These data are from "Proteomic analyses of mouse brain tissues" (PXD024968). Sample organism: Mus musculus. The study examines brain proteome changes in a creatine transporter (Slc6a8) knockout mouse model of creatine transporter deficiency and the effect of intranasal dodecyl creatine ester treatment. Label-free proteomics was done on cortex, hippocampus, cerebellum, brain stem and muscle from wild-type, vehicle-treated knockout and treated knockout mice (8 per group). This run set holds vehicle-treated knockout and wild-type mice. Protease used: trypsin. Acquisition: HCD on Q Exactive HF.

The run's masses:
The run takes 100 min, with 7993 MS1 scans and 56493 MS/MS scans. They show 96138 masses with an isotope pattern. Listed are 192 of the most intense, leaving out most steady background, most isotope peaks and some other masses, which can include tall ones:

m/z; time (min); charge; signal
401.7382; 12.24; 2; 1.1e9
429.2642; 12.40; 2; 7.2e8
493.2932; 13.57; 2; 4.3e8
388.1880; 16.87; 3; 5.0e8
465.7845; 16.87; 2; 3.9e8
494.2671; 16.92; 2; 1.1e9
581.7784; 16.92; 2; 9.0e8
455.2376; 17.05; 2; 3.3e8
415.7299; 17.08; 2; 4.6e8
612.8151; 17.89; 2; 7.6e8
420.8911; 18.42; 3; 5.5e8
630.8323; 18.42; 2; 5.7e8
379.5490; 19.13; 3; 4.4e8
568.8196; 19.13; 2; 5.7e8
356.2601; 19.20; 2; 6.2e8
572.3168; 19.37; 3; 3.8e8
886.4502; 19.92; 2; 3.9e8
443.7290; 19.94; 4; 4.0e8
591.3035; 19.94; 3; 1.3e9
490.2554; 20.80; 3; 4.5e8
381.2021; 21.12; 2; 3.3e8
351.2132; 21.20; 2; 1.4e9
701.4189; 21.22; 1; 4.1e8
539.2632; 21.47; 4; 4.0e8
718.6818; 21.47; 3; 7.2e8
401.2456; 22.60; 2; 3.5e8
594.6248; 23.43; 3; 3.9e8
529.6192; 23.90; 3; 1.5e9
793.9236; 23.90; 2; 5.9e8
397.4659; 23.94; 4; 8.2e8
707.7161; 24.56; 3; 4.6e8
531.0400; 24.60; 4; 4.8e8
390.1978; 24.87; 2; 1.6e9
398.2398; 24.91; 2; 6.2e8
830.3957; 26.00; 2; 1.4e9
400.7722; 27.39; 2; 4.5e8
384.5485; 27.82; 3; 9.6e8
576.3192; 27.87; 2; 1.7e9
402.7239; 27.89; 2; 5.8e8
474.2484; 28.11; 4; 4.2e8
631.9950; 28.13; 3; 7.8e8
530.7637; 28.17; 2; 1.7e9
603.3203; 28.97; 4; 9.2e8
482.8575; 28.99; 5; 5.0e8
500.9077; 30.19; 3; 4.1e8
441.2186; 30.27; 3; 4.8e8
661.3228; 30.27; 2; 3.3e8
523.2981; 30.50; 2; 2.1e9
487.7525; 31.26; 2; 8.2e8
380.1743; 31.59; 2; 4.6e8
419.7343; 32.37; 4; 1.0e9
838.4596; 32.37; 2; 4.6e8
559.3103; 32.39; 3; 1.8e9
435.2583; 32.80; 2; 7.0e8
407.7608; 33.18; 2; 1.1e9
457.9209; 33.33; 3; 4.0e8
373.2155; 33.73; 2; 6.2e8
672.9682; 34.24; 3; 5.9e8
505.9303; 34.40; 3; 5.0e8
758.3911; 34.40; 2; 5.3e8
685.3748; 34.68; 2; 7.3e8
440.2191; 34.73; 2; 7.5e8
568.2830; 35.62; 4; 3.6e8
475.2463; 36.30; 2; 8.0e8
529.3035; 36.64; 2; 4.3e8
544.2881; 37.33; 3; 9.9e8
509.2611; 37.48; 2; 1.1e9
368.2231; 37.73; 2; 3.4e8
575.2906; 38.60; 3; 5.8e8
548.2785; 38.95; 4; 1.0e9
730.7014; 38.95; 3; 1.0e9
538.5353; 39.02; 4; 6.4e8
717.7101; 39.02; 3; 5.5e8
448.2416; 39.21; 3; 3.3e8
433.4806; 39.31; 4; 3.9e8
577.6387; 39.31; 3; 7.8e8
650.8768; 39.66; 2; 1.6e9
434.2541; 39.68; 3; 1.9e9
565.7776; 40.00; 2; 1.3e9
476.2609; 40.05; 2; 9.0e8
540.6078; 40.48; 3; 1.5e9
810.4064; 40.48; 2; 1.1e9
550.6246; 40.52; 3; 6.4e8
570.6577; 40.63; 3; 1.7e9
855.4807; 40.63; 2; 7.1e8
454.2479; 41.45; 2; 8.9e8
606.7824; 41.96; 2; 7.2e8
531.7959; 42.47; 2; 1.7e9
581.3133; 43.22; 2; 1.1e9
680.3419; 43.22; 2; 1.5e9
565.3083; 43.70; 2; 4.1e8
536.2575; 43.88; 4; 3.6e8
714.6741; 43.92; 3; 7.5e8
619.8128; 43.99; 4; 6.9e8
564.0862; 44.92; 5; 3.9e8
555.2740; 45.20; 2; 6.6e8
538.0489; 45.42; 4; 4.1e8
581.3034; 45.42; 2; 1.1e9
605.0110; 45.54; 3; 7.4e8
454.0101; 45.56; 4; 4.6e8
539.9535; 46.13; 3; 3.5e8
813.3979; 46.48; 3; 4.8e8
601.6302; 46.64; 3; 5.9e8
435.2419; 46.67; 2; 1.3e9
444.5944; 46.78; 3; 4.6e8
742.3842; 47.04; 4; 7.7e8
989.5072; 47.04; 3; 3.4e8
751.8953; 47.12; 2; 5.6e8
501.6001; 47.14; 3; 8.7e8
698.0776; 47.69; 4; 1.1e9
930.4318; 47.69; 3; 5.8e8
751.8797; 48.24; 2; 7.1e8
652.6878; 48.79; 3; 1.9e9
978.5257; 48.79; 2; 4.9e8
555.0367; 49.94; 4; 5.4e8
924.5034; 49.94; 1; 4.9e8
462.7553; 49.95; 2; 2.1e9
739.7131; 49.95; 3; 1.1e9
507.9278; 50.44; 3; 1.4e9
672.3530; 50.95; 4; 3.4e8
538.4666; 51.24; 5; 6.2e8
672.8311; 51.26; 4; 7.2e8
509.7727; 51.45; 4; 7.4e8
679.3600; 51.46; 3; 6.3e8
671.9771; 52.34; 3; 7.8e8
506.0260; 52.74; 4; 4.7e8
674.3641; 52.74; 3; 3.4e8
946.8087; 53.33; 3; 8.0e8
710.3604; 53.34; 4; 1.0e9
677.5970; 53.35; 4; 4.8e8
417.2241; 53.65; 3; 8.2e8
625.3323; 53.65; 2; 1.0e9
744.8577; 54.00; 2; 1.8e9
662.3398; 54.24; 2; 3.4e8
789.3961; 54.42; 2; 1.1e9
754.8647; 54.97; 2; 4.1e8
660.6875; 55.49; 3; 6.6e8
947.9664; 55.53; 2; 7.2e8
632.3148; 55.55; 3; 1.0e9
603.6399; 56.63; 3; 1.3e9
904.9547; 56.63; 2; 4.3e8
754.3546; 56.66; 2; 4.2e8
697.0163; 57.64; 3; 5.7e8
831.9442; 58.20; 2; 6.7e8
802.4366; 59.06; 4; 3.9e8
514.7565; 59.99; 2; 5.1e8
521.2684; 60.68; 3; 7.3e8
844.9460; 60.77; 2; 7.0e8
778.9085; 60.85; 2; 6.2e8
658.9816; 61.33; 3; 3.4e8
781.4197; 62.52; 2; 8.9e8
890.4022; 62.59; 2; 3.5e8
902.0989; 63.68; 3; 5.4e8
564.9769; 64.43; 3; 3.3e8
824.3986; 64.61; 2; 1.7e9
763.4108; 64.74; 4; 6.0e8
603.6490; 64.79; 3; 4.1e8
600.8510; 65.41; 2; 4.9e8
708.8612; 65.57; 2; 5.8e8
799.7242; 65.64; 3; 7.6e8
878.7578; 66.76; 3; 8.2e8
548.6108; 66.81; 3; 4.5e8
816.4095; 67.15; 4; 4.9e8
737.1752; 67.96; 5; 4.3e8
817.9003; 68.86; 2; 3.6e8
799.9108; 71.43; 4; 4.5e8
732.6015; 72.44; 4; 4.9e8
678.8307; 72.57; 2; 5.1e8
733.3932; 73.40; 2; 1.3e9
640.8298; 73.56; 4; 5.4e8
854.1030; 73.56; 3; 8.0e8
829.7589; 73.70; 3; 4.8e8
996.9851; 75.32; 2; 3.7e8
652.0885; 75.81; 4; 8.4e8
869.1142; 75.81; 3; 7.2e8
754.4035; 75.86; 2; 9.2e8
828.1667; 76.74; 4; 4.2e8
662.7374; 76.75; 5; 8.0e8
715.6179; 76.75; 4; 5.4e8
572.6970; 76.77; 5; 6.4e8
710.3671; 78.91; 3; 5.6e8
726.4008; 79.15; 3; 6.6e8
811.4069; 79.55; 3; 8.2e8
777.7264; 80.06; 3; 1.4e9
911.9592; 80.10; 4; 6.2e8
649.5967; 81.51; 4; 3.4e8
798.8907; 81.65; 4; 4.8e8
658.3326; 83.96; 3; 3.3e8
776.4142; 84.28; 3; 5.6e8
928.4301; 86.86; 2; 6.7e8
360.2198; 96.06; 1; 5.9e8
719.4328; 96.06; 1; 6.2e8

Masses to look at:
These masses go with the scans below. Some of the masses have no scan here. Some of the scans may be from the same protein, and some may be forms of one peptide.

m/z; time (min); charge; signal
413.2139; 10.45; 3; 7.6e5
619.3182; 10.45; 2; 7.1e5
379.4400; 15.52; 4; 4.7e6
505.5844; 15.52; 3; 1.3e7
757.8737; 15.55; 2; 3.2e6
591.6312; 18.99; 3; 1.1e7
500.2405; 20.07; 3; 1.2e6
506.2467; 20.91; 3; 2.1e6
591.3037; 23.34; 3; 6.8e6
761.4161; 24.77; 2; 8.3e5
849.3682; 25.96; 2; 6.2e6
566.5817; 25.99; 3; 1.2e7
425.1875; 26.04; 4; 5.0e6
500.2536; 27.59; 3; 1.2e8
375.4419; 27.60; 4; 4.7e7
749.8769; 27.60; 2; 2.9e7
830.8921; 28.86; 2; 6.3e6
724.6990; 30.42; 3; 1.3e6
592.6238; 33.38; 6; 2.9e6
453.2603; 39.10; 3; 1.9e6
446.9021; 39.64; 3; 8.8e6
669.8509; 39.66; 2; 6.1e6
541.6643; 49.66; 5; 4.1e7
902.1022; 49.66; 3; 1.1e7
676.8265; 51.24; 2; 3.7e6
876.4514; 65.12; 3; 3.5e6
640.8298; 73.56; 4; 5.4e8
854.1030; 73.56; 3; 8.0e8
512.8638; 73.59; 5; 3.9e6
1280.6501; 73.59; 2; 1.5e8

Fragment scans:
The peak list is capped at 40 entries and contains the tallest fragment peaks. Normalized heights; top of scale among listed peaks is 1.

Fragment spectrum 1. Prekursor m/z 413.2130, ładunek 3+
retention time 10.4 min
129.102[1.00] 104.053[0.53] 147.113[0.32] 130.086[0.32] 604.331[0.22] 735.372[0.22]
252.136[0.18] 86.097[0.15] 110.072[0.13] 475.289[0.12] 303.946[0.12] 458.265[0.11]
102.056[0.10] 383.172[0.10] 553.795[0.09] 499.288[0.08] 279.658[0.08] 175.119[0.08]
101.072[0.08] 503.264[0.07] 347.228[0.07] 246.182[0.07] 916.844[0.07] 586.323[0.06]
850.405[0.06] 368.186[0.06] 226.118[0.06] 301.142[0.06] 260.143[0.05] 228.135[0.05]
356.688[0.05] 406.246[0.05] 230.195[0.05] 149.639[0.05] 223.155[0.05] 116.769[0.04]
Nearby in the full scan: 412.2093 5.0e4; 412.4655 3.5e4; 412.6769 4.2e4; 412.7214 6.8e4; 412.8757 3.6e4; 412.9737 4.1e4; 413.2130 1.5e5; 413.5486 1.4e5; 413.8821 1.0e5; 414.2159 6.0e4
Peak assignments:
101.07,imm. Q
102.06,imm. E
104.05,imm. M
129.10,y1-H2O
130.09,y1-NH3
147.11,y1
246.18,y2
252.14,b4++
260.14,b2
347.23,y3
368.19,y6++
458.27,y4-NH3
475.29,y4
503.26,b4
553.80,y9++
586.32,y5-H2O
604.33,y5
735.37,y6
850.41,y7
Putative peptide: MKKN[Deamidated]MEQTVK
ID confidence: 98%

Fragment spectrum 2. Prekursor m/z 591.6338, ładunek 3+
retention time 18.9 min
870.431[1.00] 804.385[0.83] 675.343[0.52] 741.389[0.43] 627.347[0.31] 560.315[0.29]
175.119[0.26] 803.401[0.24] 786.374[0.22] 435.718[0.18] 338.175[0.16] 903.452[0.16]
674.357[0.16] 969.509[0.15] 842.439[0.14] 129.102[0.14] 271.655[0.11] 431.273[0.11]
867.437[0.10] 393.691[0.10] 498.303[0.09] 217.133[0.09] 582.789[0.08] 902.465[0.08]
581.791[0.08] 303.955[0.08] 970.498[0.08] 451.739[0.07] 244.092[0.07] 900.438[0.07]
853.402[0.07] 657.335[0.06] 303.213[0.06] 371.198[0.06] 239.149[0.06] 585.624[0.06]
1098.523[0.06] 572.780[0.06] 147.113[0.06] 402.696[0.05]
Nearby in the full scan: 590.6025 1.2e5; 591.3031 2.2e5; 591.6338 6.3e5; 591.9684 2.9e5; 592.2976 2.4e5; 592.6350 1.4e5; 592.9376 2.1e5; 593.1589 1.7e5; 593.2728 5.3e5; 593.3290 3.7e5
Peak assignments:
175.12,y1
239.15,b2-NH3
244.09,internal EN
271.66,y4-H2O++
303.21,y2
371.20,b6++
393.69,y6-NH3++
431.27,y3
435.72,b7++
451.74,y7++
498.30,b4
560.32,y4
585.62,parent-NH3+++
627.35,b5
657.34,y5-NH3
674.36,y5
741.39,b6
786.37,y6-NH3
803.40,y6
842.44,a7
853.40,b7-NH3
870.43,b7
902.47,y7
Putative peptide: VRELENEVENEQKR as its M+1 isotope
ID confidence: 45%
Runners-up: VRELENEVEN[Deamidated]EQKR [40%]
Either deamidation, or the instrument picked a heavier isotope.

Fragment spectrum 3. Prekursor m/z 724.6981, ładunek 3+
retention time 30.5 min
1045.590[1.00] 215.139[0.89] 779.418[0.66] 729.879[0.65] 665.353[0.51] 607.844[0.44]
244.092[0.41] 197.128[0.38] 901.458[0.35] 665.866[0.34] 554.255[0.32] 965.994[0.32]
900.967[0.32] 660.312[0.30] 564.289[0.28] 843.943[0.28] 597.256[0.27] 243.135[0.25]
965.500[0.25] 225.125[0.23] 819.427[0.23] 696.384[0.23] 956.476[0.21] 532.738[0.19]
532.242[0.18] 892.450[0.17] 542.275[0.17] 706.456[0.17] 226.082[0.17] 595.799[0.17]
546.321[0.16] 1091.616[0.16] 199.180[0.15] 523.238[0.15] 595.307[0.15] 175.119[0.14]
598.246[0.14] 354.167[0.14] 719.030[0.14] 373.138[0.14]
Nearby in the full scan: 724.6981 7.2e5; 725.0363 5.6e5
Peak assignments:
215.14,a2
225.13,b2-H2O
226.08,internal EN-H2O
243.14,b2
244.09,internal EN
354.17,b3-H2O
373.14,internal ENE
597.26,b5-H2O
598.25,b5-NH3
607.84,y10++
665.35,y11++
719.03,parent-NH3+++
729.88,y12++
779.42,y13++
843.94,y14++
892.45,y15-NH3++
900.97,y15++
956.48,y16-H2O++
Putative peptide: ELENEVEN[Deamidated]EQKRNIEAVK
ID confidence: 60%
Runners-up: ELENEVENEQKRN[Deamidated]IEAVK [15%]
These differ only in where the modification sits.

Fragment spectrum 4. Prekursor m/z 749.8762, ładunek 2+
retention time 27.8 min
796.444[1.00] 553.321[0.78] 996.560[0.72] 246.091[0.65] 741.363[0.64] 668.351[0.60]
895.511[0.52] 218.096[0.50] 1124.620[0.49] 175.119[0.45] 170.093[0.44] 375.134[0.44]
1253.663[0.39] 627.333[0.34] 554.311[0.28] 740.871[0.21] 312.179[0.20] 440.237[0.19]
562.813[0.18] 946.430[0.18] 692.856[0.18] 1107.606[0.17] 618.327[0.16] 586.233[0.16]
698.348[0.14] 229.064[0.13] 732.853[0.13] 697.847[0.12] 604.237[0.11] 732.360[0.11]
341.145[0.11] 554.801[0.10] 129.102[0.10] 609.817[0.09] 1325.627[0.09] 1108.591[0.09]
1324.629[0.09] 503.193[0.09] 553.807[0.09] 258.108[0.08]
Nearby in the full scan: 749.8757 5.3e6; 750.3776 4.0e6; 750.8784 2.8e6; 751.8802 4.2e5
Peak assignments:
175.12,y1
218.10,a2
229.06,b2-NH3
246.09,b2
258.11,internal EQ
312.18,y2
375.13,b3
440.24,y3
503.19,b4
553.32,y4
553.81,y9-H2O++
562.81,y9++
586.23,b5-H2O
604.24,b5
618.33,y10-H2O++
627.33,y10++
668.35,y5
692.86,y11++
740.87,parent-H2O++
741.36,parent-NH3++
796.44,y6
895.51,y7
946.43,b8
996.56,y8
1124.62,y9
1253.66,y10
1324.63,b11
1325.63,b11 13C
Putative peptide: NMEQTVKDLQHR
ID confidence: 99%

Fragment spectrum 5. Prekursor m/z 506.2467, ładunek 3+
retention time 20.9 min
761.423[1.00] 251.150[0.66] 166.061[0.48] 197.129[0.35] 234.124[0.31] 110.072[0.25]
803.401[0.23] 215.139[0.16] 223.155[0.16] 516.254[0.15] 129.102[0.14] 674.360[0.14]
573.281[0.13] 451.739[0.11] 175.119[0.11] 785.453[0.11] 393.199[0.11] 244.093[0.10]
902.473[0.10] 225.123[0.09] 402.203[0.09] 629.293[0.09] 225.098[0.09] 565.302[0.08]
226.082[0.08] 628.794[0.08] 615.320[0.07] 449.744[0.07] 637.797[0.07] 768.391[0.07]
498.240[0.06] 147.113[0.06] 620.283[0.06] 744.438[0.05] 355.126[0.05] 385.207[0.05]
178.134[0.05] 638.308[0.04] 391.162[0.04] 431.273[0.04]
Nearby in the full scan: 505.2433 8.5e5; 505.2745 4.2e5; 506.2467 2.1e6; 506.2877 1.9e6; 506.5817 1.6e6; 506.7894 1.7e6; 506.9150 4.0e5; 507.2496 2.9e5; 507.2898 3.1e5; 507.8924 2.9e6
Peak assignments:
175.12,y1
215.14,a2
225.12,b2-H2O
393.20,y6-H2O++
402.20,y6++
431.27,y3
451.74,y7++
516.25,y8++
573.28,y9++
628.79,y10-H2O++
629.29,y10-NH3++
637.80,y10++
674.36,y5
803.40,y6
902.47,y7
Putative peptide: ELENEVENEQKR
ID confidence: 99%

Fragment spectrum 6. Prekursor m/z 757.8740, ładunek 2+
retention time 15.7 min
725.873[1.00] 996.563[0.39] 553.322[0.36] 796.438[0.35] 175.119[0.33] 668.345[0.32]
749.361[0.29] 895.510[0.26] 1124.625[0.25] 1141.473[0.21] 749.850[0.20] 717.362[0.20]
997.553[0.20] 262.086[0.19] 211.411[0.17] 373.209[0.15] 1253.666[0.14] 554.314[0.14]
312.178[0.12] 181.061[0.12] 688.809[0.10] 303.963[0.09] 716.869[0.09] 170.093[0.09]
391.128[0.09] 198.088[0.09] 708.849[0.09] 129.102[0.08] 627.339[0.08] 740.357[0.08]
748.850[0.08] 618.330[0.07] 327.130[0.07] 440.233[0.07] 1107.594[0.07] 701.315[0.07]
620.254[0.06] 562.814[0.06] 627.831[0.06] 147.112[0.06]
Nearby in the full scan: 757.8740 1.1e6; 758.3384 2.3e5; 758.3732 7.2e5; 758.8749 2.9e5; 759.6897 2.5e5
Against scan 4, this peptide measures about 16.00 Da heavier. The peaks in common include that scan's y5, y6, y7, y8, y9, y9++, y10 and y10++. Moved by the same mass: scan 4's b2 to 262.09, b3 to 391.13.
Peak assignments:
175.12,y1
198.09,b2-CH4SO
262.09,b2
312.18,y2
327.13,b3-CH4SO
391.13,b3
440.23,y3
553.32,y4
562.81,y9++
618.33,y10-H2O++
627.34,y10++
668.35,y5
725.87,parent-CH4SO++
749.36,parent-NH3++
796.44,y6
895.51,y7
996.56,y8
1107.59,y9-NH3
1124.63,y9
1253.67,y10
Putative peptide: NM[Oxidation]EQTVKDLQHR
ID confidence: 99%

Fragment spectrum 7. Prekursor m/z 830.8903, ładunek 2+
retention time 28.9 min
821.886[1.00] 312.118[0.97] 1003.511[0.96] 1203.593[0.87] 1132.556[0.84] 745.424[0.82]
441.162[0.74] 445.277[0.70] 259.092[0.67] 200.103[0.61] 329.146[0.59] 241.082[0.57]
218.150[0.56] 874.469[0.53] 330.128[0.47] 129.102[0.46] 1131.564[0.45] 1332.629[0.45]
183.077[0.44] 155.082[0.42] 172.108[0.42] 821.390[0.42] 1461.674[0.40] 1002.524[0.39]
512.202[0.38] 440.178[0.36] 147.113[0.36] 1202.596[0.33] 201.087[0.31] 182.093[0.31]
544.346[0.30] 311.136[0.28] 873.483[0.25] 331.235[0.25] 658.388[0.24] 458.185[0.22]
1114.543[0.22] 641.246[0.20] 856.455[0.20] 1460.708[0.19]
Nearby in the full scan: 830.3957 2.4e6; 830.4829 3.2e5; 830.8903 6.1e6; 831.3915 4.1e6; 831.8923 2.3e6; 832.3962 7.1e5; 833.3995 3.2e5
Peak assignments:
129.10,y1-H2O
147.11,y1
172.11,a2
182.09,b2-H2O
183.08,b2-NH3
200.10,b2
201.09,internal AE
218.15,y2
241.08,internal EE-H2O
259.09,internal EE
311.14,b3-H2O
312.12,b3-NH3
329.15,b3
330.13,internal AEE
331.24,y3
440.18,b4-H2O
441.16,b4-NH3
445.28,y4
458.19,b4
512.20,b5-NH3
544.35,y5
641.25,b6-NH3
658.39,y6
745.42,y7
821.89,parent-H2O++
856.46,y8-H2O
874.47,y8
1003.51,y9
1114.54,y10-H2O
1132.56,y10
1203.59,y11
1332.63,y12
1461.67,y13
Putative peptide: QAEEAEEQ[Deamidated]SNVNLAK
ID confidence: 65%
Runners-up: QAEEAEEQSNVNLAK as its M+1 isotope [15%]
Either deamidation, or the instrument picked a heavier isotope.

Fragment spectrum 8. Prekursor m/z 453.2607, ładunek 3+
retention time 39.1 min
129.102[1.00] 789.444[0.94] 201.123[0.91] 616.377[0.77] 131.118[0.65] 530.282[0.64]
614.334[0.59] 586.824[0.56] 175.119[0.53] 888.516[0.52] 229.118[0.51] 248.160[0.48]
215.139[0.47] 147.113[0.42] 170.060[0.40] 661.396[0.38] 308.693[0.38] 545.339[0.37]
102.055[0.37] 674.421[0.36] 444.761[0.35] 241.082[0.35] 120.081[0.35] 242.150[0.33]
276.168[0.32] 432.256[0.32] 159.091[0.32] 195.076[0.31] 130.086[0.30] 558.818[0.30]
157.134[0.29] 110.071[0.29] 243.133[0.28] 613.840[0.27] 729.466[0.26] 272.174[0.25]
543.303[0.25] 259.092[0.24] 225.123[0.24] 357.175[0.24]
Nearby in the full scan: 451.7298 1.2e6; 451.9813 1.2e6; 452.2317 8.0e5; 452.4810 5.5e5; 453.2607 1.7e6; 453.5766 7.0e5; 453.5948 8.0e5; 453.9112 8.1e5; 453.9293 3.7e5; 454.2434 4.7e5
Peak assignments:
129.10,y1-H2O
130.09,y1-NH3
147.11,y1
225.12,b2-NH3
242.15,b2
248.16,y2
357.18,b3
444.76,y7++
558.82,y9++
613.84,y10-H2O++
614.33,y10-NH3++
674.42,y5
789.44,y6
888.52,y7
Putative peptide: LQDLVDK[Carbamidomethyl]LQTK
ID confidence: 70%

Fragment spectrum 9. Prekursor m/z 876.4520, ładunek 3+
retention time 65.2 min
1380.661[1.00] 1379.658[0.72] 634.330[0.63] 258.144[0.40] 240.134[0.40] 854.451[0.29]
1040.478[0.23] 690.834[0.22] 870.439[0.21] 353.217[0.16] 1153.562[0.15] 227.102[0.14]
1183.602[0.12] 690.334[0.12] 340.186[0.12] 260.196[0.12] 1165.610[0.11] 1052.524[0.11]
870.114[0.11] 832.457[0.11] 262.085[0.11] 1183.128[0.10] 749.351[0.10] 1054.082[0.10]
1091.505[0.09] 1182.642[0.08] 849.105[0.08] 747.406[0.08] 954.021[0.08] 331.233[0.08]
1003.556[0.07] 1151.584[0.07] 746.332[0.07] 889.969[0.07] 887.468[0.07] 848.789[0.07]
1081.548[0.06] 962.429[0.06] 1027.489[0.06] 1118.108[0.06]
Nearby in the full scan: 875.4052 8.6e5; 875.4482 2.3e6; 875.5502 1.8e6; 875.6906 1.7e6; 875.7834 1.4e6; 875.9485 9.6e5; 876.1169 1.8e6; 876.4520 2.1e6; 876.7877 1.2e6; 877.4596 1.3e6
Peak assignments:
260.20,y2
262.09,b2
331.23,y3
832.46,y14++
854.45,parent-CH4SO+++
870.11,parent-NH3+++
889.97,y15++
954.02,y16++
962.43,b8
1003.56,y17++
1027.49,b17++
1054.08,y18++
1091.51,b18++
1118.11,y19++
1182.64,y20++
Putative peptide: NM[Oxidation]EQTVKDLQHRLDEAEQLALK as its M+2 isotope
ID confidence: 99%

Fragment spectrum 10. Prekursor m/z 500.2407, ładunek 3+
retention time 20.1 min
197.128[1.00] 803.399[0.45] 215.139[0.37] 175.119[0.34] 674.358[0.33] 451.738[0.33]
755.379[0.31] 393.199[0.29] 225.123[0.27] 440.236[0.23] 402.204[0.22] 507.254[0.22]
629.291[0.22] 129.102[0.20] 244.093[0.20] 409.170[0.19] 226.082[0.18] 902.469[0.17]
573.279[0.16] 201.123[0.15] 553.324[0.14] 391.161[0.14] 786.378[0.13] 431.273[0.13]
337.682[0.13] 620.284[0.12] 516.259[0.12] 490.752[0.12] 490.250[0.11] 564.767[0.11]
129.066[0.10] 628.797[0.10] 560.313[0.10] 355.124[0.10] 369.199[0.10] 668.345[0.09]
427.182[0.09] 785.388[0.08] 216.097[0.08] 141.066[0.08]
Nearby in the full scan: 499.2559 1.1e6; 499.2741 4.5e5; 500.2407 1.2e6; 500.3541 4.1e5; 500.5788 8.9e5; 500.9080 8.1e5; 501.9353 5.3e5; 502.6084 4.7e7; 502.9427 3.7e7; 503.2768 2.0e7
Against scan 5, this peptide measures about 18.02 Da lighter. Shared peaks include that scan's y3, y5, y6, y6++, y7, y7++, y8++ and y9++. Moved by the same mass, divided by the ion's charge: scan 5's y10++ to 628.80.
Peak assignments:
175.12,y1
215.14,a2
216.10,internal NE-CO
225.12,b2-H2O
226.08,internal E[Dehydrated]N
244.09,internal NE
337.68,y5++
355.12,internal E[Dehydrated]NE
393.20,y6-H2O++
402.20,y6++
431.27,y3
451.74,y7++
507.25,y8-H2O++
516.26,y8++
560.31,y4
564.77,y9-NH3++
573.28,y9++
620.28,y10-NH3++
628.80,y10++
674.36,y5
785.39,y6-H2O
786.38,y6-NH3
803.40,y6
902.47,y7
Putative peptide: ELE[Dehydrated]NEVENEQKR
ID confidence: 80%

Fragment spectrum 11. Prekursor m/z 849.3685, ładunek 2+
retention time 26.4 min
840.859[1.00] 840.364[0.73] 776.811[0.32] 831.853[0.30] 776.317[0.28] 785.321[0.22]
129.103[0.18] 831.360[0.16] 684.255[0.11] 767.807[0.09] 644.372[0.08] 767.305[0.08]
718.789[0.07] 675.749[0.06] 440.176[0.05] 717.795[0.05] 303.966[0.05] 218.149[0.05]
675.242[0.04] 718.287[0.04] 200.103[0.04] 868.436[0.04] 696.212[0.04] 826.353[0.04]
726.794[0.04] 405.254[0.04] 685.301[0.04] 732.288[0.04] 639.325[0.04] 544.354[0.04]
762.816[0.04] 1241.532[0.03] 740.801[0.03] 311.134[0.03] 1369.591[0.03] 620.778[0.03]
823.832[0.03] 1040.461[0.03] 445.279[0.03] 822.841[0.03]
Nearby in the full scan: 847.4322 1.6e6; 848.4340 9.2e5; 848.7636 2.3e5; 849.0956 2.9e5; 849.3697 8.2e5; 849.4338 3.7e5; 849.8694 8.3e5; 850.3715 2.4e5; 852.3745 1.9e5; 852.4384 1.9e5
Peak assignments:
129.10,y1-H2O
200.10,b2
218.15,y2
311.13,b3-H2O
440.18,b4-H2O
445.28,y4
544.35,y5
620.78,y11++
685.30,y12++
740.80,y13-H2O++
776.81,y14-NH3++
840.36,parent-H2O++
840.86,parent-NH3++
1040.46,y9
1369.59,y12
Putative peptide: QAEEAEEQSNVNLAK and a calcium ion in place of two protons (+37.947 Da), position not fixed by the fragments
ID confidence: 90%

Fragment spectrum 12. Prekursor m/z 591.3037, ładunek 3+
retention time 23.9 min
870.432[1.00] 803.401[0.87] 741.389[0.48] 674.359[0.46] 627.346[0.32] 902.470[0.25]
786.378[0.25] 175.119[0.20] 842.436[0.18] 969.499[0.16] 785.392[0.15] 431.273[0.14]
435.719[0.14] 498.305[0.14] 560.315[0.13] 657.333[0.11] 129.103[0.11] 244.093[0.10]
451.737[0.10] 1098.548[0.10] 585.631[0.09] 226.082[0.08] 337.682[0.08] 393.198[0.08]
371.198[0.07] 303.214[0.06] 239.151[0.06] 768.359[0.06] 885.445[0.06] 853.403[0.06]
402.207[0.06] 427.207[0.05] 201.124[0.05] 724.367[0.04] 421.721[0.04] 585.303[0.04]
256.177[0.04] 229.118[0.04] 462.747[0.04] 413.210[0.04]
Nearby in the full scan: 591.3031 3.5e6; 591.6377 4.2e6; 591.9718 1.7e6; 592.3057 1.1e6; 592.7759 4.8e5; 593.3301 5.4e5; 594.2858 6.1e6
Relative to scan 5, the neutral mass is about 255.17 Da heavier. The peaks in common include that scan's y1, y3, y5, y6, y6++, y7 and y7++.
Peak assignments:
175.12,y1
201.12,internal EV-CO
226.08,internal EN-H2O
229.12,internal EV
239.15,b2-NH3
244.09,internal EN
256.18,b2
303.21,y2
337.68,y5++
371.20,b6++
393.20,y6-H2O++
402.21,y6++
427.21,b7-NH3++
431.27,y3
435.72,b7++
451.74,y7++
498.31,b4
560.32,y4
585.30,parent-H2O+++
585.63,parent-NH3+++
627.35,b5
657.33,y5-NH3
674.36,y5
724.37,b6-NH3
741.39,b6
785.39,y6-H2O
786.38,y6-NH3
803.40,y6
842.44,a7
853.40,b7-NH3
870.43,b7
885.45,y7-NH3
902.47,y7
969.50,b8
1098.55,b9
Putative peptide: VRELENEVENEQKR
ID confidence: 99%

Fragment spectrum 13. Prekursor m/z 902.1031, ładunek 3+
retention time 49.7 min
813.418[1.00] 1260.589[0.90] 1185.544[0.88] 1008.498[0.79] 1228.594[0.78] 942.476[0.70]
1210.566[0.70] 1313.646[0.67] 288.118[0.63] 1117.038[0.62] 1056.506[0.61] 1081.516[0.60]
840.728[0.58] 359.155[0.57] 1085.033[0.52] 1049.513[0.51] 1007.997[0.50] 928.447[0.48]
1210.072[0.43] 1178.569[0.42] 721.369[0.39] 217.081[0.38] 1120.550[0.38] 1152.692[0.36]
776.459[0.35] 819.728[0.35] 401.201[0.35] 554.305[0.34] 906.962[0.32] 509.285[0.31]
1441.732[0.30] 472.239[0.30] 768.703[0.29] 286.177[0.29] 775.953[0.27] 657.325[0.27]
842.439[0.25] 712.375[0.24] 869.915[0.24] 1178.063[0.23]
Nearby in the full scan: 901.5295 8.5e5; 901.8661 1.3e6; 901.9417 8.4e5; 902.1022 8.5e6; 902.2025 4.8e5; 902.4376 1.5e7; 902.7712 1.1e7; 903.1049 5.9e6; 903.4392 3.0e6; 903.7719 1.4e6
Peak assignments:
217.08,internal TD
286.18,b3
288.12,internal TDA
359.16,internal TDAA
401.20,b4
472.24,b5
554.31,y4
657.33,y11++
712.38,y6
721.37,y12++
813.42,y7
840.73,y22+++
842.44,y14++
906.96,y15++
928.45,y8
942.48,y16++
1008.00,y17++
1008.50,y17++ 13C
1049.51,y18-CH4SO++
1056.51,y9
1081.52,y18++
1085.03,y19-CH4SO++
1117.04,y19++
1178.06,y21-CH4SO++
1178.57,y21-CH4SO++ 13C
1185.54,y10
1210.07,y21++
1210.57,y21++ 13C
1228.59,y22-CH4SO++
1260.59,y22++
1313.65,y11
1441.73,y12
Putative peptide: AITDAAM[Oxidation]MAEELKKEQDTSAHLER
ID confidence: 95%
Runners-up: AITDAAMM[Oxidation]AEELKKEQDTSAHLER [5%]
These differ only in where the modification sits.

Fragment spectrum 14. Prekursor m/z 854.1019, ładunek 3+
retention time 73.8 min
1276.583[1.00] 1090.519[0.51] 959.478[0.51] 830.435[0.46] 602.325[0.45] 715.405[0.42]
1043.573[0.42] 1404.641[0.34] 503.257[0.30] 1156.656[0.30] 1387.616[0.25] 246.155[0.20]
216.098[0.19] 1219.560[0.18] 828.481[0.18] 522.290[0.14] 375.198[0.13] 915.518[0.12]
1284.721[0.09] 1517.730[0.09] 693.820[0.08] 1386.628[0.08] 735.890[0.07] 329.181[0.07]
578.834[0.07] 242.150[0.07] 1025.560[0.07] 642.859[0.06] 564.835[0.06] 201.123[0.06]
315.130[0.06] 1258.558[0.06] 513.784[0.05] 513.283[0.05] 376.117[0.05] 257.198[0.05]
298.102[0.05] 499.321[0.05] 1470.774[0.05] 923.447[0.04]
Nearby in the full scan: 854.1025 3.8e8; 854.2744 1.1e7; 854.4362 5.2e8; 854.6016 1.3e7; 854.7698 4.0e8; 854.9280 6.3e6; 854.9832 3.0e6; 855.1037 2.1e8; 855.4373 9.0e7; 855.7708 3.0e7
Peak assignments:
201.12,internal IS
216.10,internal SQ
242.15,internal QI
246.16,y2
257.20,b2
315.13,internal QGE
329.18,internal ISQ
375.20,y3
376.12,internal MED
499.32,b4
503.26,y4
513.28,b9-H2O++
513.78,b9-H2O++ 13C
522.29,b9++
578.83,b10++
602.33,y5
642.86,b11++
693.82,y12-H2O++
735.89,b13++
828.48,b7
830.44,y7
915.52,b8
923.45,b16++
959.48,y8
1025.56,b9-H2O
1043.57,b9
1090.52,y9
1156.66,b10
1219.56,y10
1276.58,y11
1284.72,b11
1386.63,y12-H2O
1387.62,y12-NH3
1404.64,y12
1470.77,b13
1517.73,y13
Putative peptide: KKLETDISQIQGEMEDIVQEAR
ID confidence: 99%

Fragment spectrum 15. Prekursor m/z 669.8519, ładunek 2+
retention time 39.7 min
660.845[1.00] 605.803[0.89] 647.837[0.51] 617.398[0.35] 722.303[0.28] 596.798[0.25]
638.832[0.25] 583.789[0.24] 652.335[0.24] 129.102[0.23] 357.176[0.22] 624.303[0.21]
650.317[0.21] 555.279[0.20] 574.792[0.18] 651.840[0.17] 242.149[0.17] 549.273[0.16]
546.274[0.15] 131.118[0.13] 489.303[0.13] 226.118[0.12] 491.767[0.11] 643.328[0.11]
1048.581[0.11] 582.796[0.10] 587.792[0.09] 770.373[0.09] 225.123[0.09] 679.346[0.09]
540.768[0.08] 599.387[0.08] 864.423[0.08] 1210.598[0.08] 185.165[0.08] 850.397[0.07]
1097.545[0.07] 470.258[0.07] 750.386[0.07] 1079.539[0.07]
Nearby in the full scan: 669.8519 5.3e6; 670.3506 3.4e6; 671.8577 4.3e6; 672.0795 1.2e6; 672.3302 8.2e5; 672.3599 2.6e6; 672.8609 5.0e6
Peak assignments:
129.10,y1-H2O
225.12,b2-NH3
242.15,b2
357.18,b3
470.26,b4
489.30,y4
491.77,y8++
540.77,y9-NH3++
546.27,b9++
549.27,y9++
587.79,b10-H2O++
596.80,b10++
599.39,y5-H2O
617.40,y5
660.85,parent-H2O++
722.30,b6
770.37,y6
850.40,b7
1079.54,y9-H2O
1097.55,y9
Putative peptide: LQDLVDKLQTK with a calcium ion in place of two protons (+37.947 Da); the site is not settled
ID confidence: 90%

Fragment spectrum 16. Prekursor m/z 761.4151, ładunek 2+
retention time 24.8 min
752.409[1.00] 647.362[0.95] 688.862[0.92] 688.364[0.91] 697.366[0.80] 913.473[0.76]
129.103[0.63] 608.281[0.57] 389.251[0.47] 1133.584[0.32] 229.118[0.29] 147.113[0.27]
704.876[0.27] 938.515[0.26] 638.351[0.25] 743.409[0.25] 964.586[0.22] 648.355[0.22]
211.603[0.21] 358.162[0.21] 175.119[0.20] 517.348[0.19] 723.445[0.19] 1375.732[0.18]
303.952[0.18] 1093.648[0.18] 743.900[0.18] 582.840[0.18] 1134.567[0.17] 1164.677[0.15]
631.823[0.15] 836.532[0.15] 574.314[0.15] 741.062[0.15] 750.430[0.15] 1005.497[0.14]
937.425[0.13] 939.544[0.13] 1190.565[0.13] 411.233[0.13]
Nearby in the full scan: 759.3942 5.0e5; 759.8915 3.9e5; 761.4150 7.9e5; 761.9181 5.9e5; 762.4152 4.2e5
Peak assignments: -
Putative peptide: none found

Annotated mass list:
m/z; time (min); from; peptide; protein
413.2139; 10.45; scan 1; MKKN[Deamidated]MEQTVK; Myh4 (or a close relative)
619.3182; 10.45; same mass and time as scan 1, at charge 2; MKKN[Deamidated]MEQTVK; Myh4 (or a close relative)
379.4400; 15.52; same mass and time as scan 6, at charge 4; NM[Oxidation]EQTVKDLQHR; Myh4 (or a close relative)
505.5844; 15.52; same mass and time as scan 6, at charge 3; NM[Oxidation]EQTVKDLQHR; Myh4 (or a close relative)
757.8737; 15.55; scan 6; NM[Oxidation]EQTVKDLQHR; Myh4 (or a close relative)
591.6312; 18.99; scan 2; VRELENEVENEQKR as its M+1 isotope (uncertain); Myh4
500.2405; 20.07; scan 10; ELE[Dehydrated]NEVENEQKR (uncertain); Myh4, if the peptide is right
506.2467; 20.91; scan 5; ELENEVENEQKR; Myh4
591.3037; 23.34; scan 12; VRELENEVENEQKR; Myh4
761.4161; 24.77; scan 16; unlabelled; -
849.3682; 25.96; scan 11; QAEEAEEQSNVNLAK, carrying a calcium ion in place of two protons (+37.947 Da) at an undetermined site; Myh4 (or a close relative)
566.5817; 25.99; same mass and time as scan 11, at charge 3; QAEEAEEQSNVNLAK with a calcium ion in place of two protons (+37.947 Da) (unlocalised); Myh4 (or a close relative)
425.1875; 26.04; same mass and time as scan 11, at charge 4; QAEEAEEQSNVNLAK, carrying a calcium ion in place of two protons (+37.947 Da) at an undetermined site; Myh4 (or a close relative)
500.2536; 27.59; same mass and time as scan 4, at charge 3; NMEQTVKDLQHR; Myh4 (or a close relative)
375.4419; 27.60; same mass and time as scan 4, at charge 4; NMEQTVKDLQHR; Myh4 (or a close relative)
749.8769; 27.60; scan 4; NMEQTVKDLQHR; Myh4 (or a close relative)
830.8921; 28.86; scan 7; QAEEAEEQ[Deamidated]SNVNLAK (uncertain); Myh4 (or a close relative), if the peptide is right
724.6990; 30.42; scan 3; ELENEVEN[Deamidated]EQKRNIEAVK (uncertain); Myh4, if the peptide is right
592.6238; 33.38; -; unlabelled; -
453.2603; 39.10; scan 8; LQDLVDK[Carbamidomethyl]LQTK (uncertain); Myh4, if the peptide is right
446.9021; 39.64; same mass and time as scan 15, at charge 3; LQDLVDKLQTK, carrying a calcium ion in place of two protons (+37.947 Da) at an undetermined site; Myh4
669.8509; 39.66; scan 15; LQDLVDKLQTK plus a calcium ion in place of two protons (+37.947 Da), site not determined; Myh4
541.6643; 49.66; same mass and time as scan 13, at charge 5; AITDAAM[Oxidation]MAEELKKEQDTSAHLER (site uncertain); Myh4 (or a close relative)
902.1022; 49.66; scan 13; AITDAAM[Oxidation]MAEELKKEQDTSAHLER (site uncertain); Myh4 (or a close relative)
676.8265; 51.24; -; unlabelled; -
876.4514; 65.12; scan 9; NM[Oxidation]EQTVKDLQHRLDEAEQLALK as its M+2 isotope; Myh4 (or a close relative)
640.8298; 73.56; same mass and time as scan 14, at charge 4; KKLETDISQIQGEMEDIVQEAR; Myh4 (or a close relative)
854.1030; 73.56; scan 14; KKLETDISQIQGEMEDIVQEAR; Myh4 (or a close relative)
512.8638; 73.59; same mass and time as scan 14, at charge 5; KKLETDISQIQGEMEDIVQEAR; Myh4 (or a close relative)
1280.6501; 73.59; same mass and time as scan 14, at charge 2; KKLETDISQIQGEMEDIVQEAR; Myh4 (or a close relative)

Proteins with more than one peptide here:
- Scans 1, 2, 4, 5, 6, 9, 11, 12, 13, 14 and 15: 9 peptides of Myosin-4 (Myh4, Q5SX39). These scans cover residues 1732-1753, 1762-1810, 1823-1836, 1868-1878 and 1885-1899 of its 1939 residues. 6 of the peptides could also come from a close relative. Scans 3, 7, 8 and 10 may belong here too.